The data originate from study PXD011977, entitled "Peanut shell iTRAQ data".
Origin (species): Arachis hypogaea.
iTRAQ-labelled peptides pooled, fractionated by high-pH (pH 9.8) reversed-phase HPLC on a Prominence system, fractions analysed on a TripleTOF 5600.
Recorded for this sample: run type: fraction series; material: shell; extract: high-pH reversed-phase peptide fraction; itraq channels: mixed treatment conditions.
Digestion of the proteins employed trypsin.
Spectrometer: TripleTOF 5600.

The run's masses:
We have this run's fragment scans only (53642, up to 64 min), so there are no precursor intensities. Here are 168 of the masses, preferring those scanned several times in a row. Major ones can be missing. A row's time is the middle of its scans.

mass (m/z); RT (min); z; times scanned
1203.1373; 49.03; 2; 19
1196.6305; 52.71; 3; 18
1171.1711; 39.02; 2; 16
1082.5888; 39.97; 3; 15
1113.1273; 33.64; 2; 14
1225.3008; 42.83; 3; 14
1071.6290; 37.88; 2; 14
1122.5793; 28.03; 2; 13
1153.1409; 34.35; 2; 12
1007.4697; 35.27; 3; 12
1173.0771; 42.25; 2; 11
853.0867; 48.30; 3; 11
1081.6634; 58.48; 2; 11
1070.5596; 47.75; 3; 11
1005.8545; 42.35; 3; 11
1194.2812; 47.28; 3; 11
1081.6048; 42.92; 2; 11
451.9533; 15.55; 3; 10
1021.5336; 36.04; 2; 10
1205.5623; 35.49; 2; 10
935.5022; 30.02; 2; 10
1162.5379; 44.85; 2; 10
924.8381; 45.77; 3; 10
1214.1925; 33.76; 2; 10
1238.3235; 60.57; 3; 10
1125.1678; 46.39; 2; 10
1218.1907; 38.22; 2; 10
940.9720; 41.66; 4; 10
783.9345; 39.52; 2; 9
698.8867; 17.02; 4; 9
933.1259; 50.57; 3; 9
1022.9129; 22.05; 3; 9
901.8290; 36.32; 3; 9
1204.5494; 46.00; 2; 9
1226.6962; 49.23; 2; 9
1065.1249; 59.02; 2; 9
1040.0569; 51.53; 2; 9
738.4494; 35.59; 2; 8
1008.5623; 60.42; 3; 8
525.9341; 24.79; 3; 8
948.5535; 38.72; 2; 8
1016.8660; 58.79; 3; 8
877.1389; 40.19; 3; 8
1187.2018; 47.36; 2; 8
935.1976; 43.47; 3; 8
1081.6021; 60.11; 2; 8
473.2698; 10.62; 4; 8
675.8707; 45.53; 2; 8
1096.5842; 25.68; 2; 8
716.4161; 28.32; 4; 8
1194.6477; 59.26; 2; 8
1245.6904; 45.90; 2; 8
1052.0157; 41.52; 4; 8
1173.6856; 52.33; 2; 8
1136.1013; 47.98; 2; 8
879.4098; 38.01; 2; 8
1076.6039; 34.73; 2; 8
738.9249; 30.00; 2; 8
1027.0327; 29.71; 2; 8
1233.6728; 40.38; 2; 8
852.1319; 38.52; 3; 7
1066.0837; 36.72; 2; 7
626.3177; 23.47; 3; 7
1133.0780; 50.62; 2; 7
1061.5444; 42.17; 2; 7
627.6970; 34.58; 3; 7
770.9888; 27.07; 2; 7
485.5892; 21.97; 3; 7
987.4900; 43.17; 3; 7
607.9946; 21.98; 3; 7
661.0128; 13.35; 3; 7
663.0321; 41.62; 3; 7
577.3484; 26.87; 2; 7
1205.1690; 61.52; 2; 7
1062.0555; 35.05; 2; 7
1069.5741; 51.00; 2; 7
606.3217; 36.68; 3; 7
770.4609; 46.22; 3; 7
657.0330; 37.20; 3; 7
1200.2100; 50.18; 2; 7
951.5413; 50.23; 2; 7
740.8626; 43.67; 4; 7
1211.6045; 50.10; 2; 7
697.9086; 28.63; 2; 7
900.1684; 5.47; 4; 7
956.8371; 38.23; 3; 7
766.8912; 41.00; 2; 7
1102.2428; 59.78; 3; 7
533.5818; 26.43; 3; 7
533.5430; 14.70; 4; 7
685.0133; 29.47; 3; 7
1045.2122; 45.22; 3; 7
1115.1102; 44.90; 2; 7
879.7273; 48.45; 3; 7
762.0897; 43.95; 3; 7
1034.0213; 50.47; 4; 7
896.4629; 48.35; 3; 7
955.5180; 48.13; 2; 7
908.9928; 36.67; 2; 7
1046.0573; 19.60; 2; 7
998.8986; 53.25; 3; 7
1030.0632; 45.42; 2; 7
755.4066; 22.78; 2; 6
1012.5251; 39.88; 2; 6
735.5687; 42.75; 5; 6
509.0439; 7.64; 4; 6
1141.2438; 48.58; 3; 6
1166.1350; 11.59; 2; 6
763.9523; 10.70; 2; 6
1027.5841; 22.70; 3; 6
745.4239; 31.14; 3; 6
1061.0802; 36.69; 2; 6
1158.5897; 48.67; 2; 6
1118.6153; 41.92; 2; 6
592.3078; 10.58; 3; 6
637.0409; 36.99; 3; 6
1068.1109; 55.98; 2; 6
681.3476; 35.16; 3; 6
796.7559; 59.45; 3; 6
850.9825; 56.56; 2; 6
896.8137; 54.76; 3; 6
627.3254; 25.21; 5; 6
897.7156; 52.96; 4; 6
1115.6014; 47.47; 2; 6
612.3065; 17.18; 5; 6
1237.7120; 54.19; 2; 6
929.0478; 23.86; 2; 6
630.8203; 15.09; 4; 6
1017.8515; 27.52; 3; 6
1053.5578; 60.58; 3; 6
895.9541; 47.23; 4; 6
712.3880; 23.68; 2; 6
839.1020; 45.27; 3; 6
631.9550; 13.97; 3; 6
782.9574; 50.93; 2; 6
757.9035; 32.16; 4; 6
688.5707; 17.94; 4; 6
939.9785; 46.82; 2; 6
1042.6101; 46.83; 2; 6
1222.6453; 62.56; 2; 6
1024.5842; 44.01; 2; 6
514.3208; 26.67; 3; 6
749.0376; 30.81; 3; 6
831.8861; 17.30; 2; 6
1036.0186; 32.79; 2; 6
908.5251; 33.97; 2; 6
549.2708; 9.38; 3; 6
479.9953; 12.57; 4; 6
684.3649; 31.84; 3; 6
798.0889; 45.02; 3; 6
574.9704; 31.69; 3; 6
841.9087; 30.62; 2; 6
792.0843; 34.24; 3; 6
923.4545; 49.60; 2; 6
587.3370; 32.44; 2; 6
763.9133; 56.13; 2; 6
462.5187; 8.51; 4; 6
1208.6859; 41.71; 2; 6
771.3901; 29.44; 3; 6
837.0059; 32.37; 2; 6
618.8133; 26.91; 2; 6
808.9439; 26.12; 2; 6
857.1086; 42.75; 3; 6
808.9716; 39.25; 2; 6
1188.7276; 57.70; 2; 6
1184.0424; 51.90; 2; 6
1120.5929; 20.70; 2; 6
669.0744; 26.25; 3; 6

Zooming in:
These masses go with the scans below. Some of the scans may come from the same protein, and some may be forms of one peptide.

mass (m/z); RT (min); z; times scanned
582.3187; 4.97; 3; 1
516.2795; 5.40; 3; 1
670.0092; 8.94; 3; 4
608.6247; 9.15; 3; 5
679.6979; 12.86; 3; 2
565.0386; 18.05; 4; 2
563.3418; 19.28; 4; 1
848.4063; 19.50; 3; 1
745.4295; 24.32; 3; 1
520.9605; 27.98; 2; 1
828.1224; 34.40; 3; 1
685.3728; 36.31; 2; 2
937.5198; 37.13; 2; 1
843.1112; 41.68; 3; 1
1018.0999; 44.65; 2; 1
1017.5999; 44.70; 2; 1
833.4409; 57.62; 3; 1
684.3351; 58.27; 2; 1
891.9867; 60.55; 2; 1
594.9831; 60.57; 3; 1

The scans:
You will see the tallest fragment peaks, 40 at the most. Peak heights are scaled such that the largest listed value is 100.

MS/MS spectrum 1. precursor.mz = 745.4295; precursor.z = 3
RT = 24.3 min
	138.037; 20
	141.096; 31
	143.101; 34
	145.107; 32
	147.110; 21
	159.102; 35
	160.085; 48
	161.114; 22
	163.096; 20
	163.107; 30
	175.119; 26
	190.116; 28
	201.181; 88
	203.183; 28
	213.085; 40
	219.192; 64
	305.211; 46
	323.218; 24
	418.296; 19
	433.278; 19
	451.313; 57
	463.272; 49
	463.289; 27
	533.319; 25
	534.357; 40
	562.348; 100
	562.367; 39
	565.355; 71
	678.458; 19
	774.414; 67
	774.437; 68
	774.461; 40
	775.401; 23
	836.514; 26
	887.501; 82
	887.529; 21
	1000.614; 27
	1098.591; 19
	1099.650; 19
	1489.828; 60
Call: (itraq8)-TGVPDIIVNNAGTINK(itraq8) (0.99)
Peak labels:
- intact tag, 305.211
- y1, 451.313
- b2, 463.289
- a3, 534.357
- b3, 562.348
- y2, 565.355
- y3, 678.458
- b5, 774.437
- y5, 836.514
- b6, 887.501
- b7, 1000.614
- b8, 1099.650

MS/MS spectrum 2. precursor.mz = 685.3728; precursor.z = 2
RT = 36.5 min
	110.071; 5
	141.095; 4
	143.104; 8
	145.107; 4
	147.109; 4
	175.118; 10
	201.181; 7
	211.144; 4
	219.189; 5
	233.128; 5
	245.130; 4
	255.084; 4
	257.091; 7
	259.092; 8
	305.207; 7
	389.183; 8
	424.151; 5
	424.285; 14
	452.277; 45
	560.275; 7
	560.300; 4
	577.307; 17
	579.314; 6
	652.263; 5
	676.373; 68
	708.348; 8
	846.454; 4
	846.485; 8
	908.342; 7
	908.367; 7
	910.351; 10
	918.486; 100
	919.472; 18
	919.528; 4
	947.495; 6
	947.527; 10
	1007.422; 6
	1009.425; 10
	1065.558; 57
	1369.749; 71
Call: (itraq8)-FPIMPFSAR (0.99)
Peak labels:
- y1, 175.118
- internal PI, 211.144
- internal IM, 245.130
- a1, 424.285
- b1, 452.277
- y5-NH3, 560.275
- y5, 577.307
- prec-H2O²⁺, 676.373
- y6, 708.348
- y8, 918.486
- prec, 1369.749

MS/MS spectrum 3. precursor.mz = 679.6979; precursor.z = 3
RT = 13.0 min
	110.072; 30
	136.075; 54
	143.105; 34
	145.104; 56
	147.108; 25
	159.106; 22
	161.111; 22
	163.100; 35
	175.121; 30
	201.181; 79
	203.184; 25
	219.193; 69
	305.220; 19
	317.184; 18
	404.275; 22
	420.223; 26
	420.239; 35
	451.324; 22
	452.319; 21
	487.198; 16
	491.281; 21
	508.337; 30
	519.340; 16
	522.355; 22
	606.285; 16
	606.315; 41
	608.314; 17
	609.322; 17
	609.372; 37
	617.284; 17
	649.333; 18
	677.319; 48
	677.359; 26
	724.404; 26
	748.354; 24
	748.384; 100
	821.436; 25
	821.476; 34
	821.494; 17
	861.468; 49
Call: (itraq8)-DAN(deam)AALQINPDSAK(itraq8) (0.99)
Peak labels:
- b1, 420.239
- y1, 451.324
- b2, 491.281
- y2, 522.355
- b3, 606.315
- b4, 677.359
- y4, 724.404
- b5, 748.384
- y5, 821.476
- b6, 861.468

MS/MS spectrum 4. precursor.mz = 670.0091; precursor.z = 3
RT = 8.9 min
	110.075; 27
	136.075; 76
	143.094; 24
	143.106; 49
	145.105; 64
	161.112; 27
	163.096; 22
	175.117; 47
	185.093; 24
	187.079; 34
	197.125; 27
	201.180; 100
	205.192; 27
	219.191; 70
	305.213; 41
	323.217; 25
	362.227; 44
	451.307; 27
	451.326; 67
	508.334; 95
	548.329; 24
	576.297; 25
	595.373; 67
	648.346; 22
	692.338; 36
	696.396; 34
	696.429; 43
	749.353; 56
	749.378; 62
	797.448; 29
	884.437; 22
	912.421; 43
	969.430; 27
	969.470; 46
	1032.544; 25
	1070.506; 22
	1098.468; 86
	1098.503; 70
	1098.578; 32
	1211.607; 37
Call: (itraq8)-GSQDGYGEITTSGK(itraq8) (0.99)
Peak labels:
- imm. Y, 136.075
- intact tag, 305.213
- y1, 451.326
- y2, 508.334
- y3, 595.373
- b4, 692.338
- y4, 696.429
- b5, 749.378
- b6, 912.421
- b7, 969.470
- a8, 1070.506
- b8, 1098.503
- b9, 1211.607

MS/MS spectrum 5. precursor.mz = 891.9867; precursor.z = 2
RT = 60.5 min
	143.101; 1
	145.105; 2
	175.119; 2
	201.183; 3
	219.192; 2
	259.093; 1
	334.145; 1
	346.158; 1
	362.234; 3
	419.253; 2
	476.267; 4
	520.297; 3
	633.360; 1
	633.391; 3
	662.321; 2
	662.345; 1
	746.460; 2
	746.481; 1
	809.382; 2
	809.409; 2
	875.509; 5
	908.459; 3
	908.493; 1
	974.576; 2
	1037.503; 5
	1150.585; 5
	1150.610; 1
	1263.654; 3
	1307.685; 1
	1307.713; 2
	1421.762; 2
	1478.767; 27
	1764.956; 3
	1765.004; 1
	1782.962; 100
Call: (itraq8)-GGTLLEVFGELMGR (0.99)
Peak labels:
- y1, 175.119
- y3-NH3, 346.158
- b1, 362.234
- b2, 419.253
- y4, 476.267
- b3, 520.297
- b4, 633.391
- y6, 662.321
- b5, 746.481
- y7, 809.409
- b6, 875.509
- y8, 908.459
- b7, 974.576
- y9, 1037.503
- y10, 1150.585
- y11, 1263.654
- b10, 1307.713
- y13, 1421.762
- prec, 1782.962

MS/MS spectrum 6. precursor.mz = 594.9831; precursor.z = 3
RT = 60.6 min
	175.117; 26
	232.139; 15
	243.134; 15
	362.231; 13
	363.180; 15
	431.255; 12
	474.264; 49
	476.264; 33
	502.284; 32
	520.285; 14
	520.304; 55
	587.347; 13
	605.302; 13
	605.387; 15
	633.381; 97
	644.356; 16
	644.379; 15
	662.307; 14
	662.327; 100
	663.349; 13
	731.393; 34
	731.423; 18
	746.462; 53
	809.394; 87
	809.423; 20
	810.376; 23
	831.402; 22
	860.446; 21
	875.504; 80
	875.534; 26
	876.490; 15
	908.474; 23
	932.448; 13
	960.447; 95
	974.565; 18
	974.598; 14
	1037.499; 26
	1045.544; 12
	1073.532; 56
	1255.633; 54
Same neutral mass as scan 5, in a different charge state and at about the same time. Shared peaks include scan 5's b6, b7, y1, y4, y6, y7, y8 and y9.
Call: (itraq8)-GGTLLEVFGELMGR (0.99)
Peak labels:
- y1, 175.117
- y2, 232.139
- internal LE, 243.134
- b1, 362.231
- y3, 363.180
- y4, 476.264
- b3-H2O, 502.284
- b3, 520.304
- y5, 605.302
- a4, 605.387
- b4, 633.381
- y6, 662.327
- b5, 746.462
- y7, 809.394
- b6, 875.504
- y8, 908.474
- b7, 974.598
- y9, 1037.499

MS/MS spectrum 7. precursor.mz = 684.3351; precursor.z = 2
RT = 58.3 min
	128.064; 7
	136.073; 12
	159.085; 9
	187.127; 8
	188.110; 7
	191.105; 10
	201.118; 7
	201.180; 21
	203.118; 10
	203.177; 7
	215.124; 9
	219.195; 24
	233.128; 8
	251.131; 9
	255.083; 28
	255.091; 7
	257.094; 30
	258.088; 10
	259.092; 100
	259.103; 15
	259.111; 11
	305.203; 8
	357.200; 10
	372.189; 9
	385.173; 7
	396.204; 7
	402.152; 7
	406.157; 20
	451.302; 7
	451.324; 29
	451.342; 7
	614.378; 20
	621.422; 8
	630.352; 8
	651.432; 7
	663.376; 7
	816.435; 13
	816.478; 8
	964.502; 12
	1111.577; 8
Call: unassigned

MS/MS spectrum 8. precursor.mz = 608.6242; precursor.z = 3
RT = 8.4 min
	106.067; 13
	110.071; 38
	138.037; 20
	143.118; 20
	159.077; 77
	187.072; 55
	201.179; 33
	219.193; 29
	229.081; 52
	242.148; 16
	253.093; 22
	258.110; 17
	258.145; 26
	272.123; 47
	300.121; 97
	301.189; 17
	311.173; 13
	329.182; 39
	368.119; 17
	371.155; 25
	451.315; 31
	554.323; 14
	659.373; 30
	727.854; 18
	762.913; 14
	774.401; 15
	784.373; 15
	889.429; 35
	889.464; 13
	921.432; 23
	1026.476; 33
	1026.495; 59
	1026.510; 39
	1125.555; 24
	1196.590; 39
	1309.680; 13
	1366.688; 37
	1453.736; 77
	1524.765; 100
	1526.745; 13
Call: unidentified

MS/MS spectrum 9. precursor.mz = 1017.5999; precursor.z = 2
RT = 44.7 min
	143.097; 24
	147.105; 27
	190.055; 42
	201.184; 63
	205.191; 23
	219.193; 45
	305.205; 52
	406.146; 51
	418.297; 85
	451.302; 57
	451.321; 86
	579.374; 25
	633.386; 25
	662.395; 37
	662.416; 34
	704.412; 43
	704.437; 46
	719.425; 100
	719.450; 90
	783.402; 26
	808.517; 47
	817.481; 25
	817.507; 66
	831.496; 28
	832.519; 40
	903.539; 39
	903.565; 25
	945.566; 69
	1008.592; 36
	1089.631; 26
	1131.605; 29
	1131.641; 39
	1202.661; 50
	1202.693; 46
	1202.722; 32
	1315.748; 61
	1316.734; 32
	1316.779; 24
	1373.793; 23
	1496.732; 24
Call: (itraq8)-LSQALQWAIGPNK(itraq8) (0.99)
Peak labels:
- b1, 418.297
- y1, 451.321
- b3, 633.386
- y3, 662.416
- b4, 704.412
- y4, 719.425
- b5, 817.507
- y5, 832.519
- y6, 903.565
- b6, 945.566
- prec-H2O²⁺, 1008.592
- y7, 1089.631
- b7, 1131.641
- b8, 1202.693
- b9, 1315.748

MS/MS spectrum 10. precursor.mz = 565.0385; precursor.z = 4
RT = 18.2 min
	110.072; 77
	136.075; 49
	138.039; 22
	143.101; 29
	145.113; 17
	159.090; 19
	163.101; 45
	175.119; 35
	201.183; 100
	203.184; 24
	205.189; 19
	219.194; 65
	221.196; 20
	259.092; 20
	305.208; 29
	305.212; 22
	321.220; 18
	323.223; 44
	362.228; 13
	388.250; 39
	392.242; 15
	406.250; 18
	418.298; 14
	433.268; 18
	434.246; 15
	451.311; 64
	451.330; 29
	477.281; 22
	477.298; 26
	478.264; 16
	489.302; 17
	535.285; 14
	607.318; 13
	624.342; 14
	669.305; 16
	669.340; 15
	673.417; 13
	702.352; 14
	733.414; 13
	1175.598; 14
Call: unknown

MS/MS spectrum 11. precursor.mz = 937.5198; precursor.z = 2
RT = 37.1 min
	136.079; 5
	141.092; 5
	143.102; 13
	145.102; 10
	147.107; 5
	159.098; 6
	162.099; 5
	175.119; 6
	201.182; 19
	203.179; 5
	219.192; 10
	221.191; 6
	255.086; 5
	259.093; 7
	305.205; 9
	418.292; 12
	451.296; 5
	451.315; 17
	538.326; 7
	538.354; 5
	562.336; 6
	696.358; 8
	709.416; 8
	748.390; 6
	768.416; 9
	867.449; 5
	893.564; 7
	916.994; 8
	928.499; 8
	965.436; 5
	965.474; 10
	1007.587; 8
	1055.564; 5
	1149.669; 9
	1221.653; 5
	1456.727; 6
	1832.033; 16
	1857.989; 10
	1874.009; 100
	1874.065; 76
Call: (itraq8)-LGSFLANVDDSK(itraq8) (0.90)
Peak labels:
- b1, 418.292
- y1, 451.315
- y2, 538.354
- b4, 709.416
- y4, 768.416
- b7, 1007.587

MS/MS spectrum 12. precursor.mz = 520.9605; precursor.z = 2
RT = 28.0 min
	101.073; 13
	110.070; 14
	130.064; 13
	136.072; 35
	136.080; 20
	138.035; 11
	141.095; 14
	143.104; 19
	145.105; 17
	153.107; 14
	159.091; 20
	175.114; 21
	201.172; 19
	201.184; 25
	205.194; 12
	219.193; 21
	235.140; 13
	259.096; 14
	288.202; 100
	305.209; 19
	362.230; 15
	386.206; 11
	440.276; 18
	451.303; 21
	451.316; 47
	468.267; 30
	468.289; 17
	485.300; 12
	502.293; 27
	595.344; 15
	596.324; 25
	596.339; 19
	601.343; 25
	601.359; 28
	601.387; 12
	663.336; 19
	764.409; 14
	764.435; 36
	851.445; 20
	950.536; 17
Call: not identified

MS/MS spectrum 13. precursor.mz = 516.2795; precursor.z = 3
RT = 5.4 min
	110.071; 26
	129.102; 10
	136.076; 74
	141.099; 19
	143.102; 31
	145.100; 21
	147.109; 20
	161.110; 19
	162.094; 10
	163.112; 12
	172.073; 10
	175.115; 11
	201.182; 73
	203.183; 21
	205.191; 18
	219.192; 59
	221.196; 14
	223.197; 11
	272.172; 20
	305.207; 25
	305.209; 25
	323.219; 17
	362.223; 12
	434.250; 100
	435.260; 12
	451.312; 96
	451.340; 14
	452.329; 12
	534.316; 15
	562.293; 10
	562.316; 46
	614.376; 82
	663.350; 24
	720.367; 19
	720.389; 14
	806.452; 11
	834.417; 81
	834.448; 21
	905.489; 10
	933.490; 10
Call: (itraq8)-EQTGNVYK(itraq8) (0.99)
Peak labels:
- imm. Y, 136.076
- intact tag, 305.209
- b1, 434.250
- y1, 451.312
- a2, 534.316
- b2, 562.316
- y2, 614.376
- b3, 663.350
- b4, 720.389
- b5, 834.417
- a6, 905.489
- b6, 933.490

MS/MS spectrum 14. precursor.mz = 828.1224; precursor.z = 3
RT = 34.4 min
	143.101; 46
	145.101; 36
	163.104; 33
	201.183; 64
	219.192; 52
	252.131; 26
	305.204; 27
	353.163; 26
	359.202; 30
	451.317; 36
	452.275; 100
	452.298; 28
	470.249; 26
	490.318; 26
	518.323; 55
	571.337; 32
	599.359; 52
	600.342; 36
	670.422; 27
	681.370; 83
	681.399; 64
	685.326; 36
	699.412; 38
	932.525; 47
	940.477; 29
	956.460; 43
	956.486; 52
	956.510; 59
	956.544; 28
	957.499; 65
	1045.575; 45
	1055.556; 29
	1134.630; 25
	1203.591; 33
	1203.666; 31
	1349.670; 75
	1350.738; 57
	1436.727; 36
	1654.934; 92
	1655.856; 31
Call: (itraq8)-GGVYPPGIVFGPTDLQEK(itraq8) (0.90)
Peak labels:
- y1, 451.317
- b3, 518.323
- y7, 1134.630

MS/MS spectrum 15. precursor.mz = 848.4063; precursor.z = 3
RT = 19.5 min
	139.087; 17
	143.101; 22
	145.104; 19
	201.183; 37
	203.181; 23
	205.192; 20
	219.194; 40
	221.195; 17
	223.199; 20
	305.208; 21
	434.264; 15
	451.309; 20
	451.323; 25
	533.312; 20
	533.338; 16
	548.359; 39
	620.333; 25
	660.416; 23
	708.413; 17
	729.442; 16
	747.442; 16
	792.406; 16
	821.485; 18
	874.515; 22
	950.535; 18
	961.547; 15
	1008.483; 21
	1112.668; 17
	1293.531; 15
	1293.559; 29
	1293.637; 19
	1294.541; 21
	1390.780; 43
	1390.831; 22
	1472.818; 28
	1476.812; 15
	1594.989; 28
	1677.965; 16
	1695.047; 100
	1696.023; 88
Call: (itraq8)-ELLSVDTSTPSDDSGN(deam)SATSVR (0.65); else (itraq8)-ELLSVDTSTPSDDSGNSATSVR with an M+1 precursor (0.10)
Peak labels under the best match:
- b1, 434.264
- y5, 533.312
- y6, 620.333
- b3, 660.416
- b4-H2O, 729.442
- b4, 747.442
- b6, 961.547
- y13, 1293.559

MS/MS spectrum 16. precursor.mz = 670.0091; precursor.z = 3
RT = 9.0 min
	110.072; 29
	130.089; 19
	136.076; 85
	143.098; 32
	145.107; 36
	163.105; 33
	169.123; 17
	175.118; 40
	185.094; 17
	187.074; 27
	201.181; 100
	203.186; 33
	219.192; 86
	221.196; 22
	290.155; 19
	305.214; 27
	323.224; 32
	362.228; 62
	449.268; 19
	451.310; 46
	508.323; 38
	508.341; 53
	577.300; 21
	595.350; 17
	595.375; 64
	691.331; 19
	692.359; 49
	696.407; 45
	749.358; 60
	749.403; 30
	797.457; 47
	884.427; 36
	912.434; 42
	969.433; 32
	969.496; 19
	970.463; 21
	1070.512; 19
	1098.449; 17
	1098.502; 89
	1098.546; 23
Same precursor as scan 4 and at about the same time. Recurring here: that scan's b6, b8, y2 and y3.
Call: (itraq8)-GSQDGYGEITTSGK(itraq8) (0.99)
Peak labels:
- imm. Y, 136.076
- intact tag, 305.214
- b1, 362.228
- b2, 449.268
- y1, 451.310
- y2, 508.341
- y3, 595.375
- b4, 692.359
- y4, 696.407
- b5, 749.358
- y5, 797.457
- b6, 912.434
- b8, 1098.502

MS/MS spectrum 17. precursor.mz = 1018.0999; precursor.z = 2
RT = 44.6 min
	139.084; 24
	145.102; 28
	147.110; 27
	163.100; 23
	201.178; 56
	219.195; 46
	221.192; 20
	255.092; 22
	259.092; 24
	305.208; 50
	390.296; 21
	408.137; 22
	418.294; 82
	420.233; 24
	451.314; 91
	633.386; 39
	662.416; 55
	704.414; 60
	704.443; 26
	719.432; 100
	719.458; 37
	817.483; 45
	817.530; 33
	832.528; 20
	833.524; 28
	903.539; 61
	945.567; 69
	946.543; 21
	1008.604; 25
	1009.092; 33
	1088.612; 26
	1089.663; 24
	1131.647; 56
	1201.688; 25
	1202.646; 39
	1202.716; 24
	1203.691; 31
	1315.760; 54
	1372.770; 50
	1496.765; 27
Call: (itraq8)-LSQALQWAIGPNK(itraq8) with an M+1 precursor (0.99)
Peak labels:
- intact tag, 305.208
- a1, 390.296
- b1, 418.294
- y1, 451.314
- b3, 633.386
- y3, 662.416
- b4, 704.414
- y4, 719.432
- y5, 832.528
- y5 isotope, 833.524
- y6, 903.539
- b6, 945.567
- prec-H2O²⁺, 1008.604
- prec-NH3²⁺, 1009.092
- b7, 1131.647
- b9, 1315.760
- b10, 1372.770

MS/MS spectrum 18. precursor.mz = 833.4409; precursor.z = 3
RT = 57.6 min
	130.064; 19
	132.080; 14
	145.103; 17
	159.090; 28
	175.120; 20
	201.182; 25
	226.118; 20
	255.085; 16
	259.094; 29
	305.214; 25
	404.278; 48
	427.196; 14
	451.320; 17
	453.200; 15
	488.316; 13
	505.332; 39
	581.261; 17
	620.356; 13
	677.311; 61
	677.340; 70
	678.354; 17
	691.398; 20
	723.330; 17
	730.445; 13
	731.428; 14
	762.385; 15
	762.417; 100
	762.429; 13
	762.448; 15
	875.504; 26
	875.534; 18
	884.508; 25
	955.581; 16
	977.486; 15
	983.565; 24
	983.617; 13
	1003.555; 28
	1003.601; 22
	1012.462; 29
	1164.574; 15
Call: (itraq8)-VTDAAIQLLGSLGYDPNYGAR (0.99)
Peak labels:
- y1, 175.120
- intact tag, 305.214
- b1, 404.278
- b2, 505.332
- b3, 620.356
- y6, 677.340
- b4, 691.398
- b5, 762.429
- b6, 875.504
- b7, 1003.555
- y9, 1012.462

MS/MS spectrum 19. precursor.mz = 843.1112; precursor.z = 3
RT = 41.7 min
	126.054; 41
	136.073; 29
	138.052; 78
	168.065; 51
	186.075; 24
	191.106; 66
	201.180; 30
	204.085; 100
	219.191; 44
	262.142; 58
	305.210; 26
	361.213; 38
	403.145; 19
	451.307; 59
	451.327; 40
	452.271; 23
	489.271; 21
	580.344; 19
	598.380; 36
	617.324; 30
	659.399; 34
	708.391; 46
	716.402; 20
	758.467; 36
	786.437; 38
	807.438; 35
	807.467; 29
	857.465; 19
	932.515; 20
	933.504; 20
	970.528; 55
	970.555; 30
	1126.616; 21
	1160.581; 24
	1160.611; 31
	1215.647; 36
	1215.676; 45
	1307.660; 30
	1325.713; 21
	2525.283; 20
Call: (itraq8)-FQQVYVDQPSVEDTVSILR (0.90)
Peak labels:
- imm. Y, 136.073
- b2, 580.344
- b3, 708.391
- y7-NH3, 786.437
- b4, 807.467
- y8, 932.515
- b5, 970.528
- y11, 1215.647
- y12-H2O, 1325.713

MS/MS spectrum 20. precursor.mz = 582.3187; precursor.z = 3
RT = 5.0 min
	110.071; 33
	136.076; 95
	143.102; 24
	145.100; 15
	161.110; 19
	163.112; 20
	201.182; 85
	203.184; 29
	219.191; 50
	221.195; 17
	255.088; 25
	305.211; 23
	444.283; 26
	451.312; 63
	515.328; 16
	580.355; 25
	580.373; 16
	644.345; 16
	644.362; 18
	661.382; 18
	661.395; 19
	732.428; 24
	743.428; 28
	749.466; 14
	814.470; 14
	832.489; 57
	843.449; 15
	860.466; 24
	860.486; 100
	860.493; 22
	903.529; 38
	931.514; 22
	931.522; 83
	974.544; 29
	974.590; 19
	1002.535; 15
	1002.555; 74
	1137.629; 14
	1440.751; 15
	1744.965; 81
Call: (itraq8)-RAEAQAAYEK(itraq8) (0.99)
Peak labels:
- imm. Y, 136.076
- intact tag, 305.211
- y1, 451.312
- b2-NH3, 515.328
- y2, 580.355
- b3-NH3, 644.362
- b3, 661.395
- b4, 732.428
- y3, 743.428
- y4, 814.470
- a5, 832.489
- b5-NH3, 843.449
- b5, 860.486
- a6, 903.529
- b6, 931.522
- b7, 1002.555
- prec, 1744.965

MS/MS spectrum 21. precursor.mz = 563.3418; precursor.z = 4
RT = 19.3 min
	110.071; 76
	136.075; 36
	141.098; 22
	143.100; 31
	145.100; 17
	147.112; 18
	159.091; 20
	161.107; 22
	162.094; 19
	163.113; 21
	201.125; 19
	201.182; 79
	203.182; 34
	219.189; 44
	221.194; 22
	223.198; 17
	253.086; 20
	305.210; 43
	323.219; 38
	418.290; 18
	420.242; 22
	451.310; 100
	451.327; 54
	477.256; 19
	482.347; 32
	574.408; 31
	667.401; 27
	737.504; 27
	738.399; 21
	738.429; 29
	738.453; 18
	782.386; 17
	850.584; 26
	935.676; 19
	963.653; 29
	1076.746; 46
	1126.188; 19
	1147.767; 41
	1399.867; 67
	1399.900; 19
Call: (itraq8)-K(itraq8)LLLAHDIASEK(itraq8) (0.99)
Peak labels:
- imm. H, 110.071
- intact tag, 305.210
- y1, 451.310
- b3²⁺, 482.347
- b5²⁺, 574.408
- y3, 667.401
- b1, 737.504
- y4, 738.429
- b2, 850.584
- a3, 935.676
- b4, 1076.746
- b7, 1399.900

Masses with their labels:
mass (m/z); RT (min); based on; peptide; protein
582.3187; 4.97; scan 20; (itraq8)-RAEAQAAYEK(itraq8); STI1 domain-containing protein (A0A445ERB3)
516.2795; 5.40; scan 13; (itraq8)-EQTGNVYK(itraq8); ERBB-3 BINDING PROTEIN 1 (A0A444ZJQ9)
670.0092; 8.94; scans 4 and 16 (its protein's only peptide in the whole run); (itraq8)-GSQDGYGEITTSGK(itraq8); Protein KAKU4 (A0A444XYE4) (rests on one peptide)
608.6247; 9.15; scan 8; not assigned; -
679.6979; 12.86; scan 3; (itraq8)-DAN(deam)AALQINPDSAK(itraq8); STI1 domain-containing protein (A0A445ERB3)
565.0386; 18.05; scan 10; not assigned; -
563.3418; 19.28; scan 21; (itraq8)-K(itraq8)LLLAHDIASEK(itraq8); Pyruvate dehydrogenase E1 component subunit alpha (A0A444Z6A6)
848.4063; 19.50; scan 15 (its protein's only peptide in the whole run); (itraq8)-ELLSVDTSTPSDDSGN(deam)SATSVR (uncertain); Ribosome biogenesis protein BOP1 homolog (A0A445DK84), if the peptide is right (rests on one peptide)
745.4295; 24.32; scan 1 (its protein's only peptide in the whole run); (itraq8)-TGVPDIIVNNAGTINK(itraq8); NADPH-dependent pterin aldehyde reductase (A0A6B9VA96) (rests on one peptide)
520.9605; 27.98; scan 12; not assigned; -
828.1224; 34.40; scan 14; (itraq8)-GGVYPPGIVFGPTDLQEK(itraq8); Saccharopine dehydrogenase NADP binding domain-containing protein (A0A445DBJ9)
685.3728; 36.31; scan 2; (itraq8)-FPIMPFSAR; ERBB-3 BINDING PROTEIN 1 (A0A444ZJQ9)
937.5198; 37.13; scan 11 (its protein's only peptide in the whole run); (itraq8)-LGSFLANVDDSK(itraq8); Ribosome biogenesis protein BOP1 homolog (A0A445DK84) (rests on one peptide)
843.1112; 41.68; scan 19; (itraq8)-FQQVYVDQPSVEDTVSILR; Clp R domain-containing protein (A0A444X8J1)
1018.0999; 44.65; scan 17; (itraq8)-LSQALQWAIGPNK(itraq8) with an M+1 precursor; Saccharopine dehydrogenase NADP binding domain-containing protein (A0A445DBJ9)
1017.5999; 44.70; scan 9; (itraq8)-LSQALQWAIGPNK(itraq8); Saccharopine dehydrogenase NADP binding domain-containing protein (A0A445DBJ9)
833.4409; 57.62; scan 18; (itraq8)-VTDAAIQLLGSLGYDPNYGAR; Clp R domain-containing protein (A0A444X8J1)
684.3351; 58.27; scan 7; not assigned; -
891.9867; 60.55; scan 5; (itraq8)-GGTLLEVFGELMGR; Pyruvate dehydrogenase E1 component subunit alpha (A0A444Z6A6)
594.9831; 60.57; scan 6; (itraq8)-GGTLLEVFGELMGR; Pyruvate dehydrogenase E1 component subunit alpha (A0A444Z6A6)

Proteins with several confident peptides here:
- Scans 2 and 13: 2 peptides of ERBB-3 BINDING PROTEIN 1 (Ahy_B04g071034, A0A444ZJQ9). These scans cover residues 59-66 and 270-278 of its 391 residues.
- Scans 3 and 20: 2 peptides of STI1 domain-containing protein (Ahy_A01g002628, A0A445ERB3). These scans cover residues 174-187 and 262-271 of its 389 residues.
- Scans 5, 6 and 21: 2 peptides of Pyruvate dehydrogenase E1 component subunit alpha (Ahy_B05g078082, A0A444Z6A6). These scans cover residues 131-144 and 326-337 of its 394 residues.
- Scans 9, 14 and 17: 2 peptides of Saccharopine dehydrogenase NADP binding domain-containing protein (Ahy_A04g017594, A0A445DBJ9). These scans cover residues 52-64 and 418-435 of its 453 residues.
- Scans 18 and 19: 2 peptides of Clp R domain-containing protein (Ahy_B10g105633, A0A444X8J1). These scans cover residues 502-520 and 973-993 of its 1065 residues.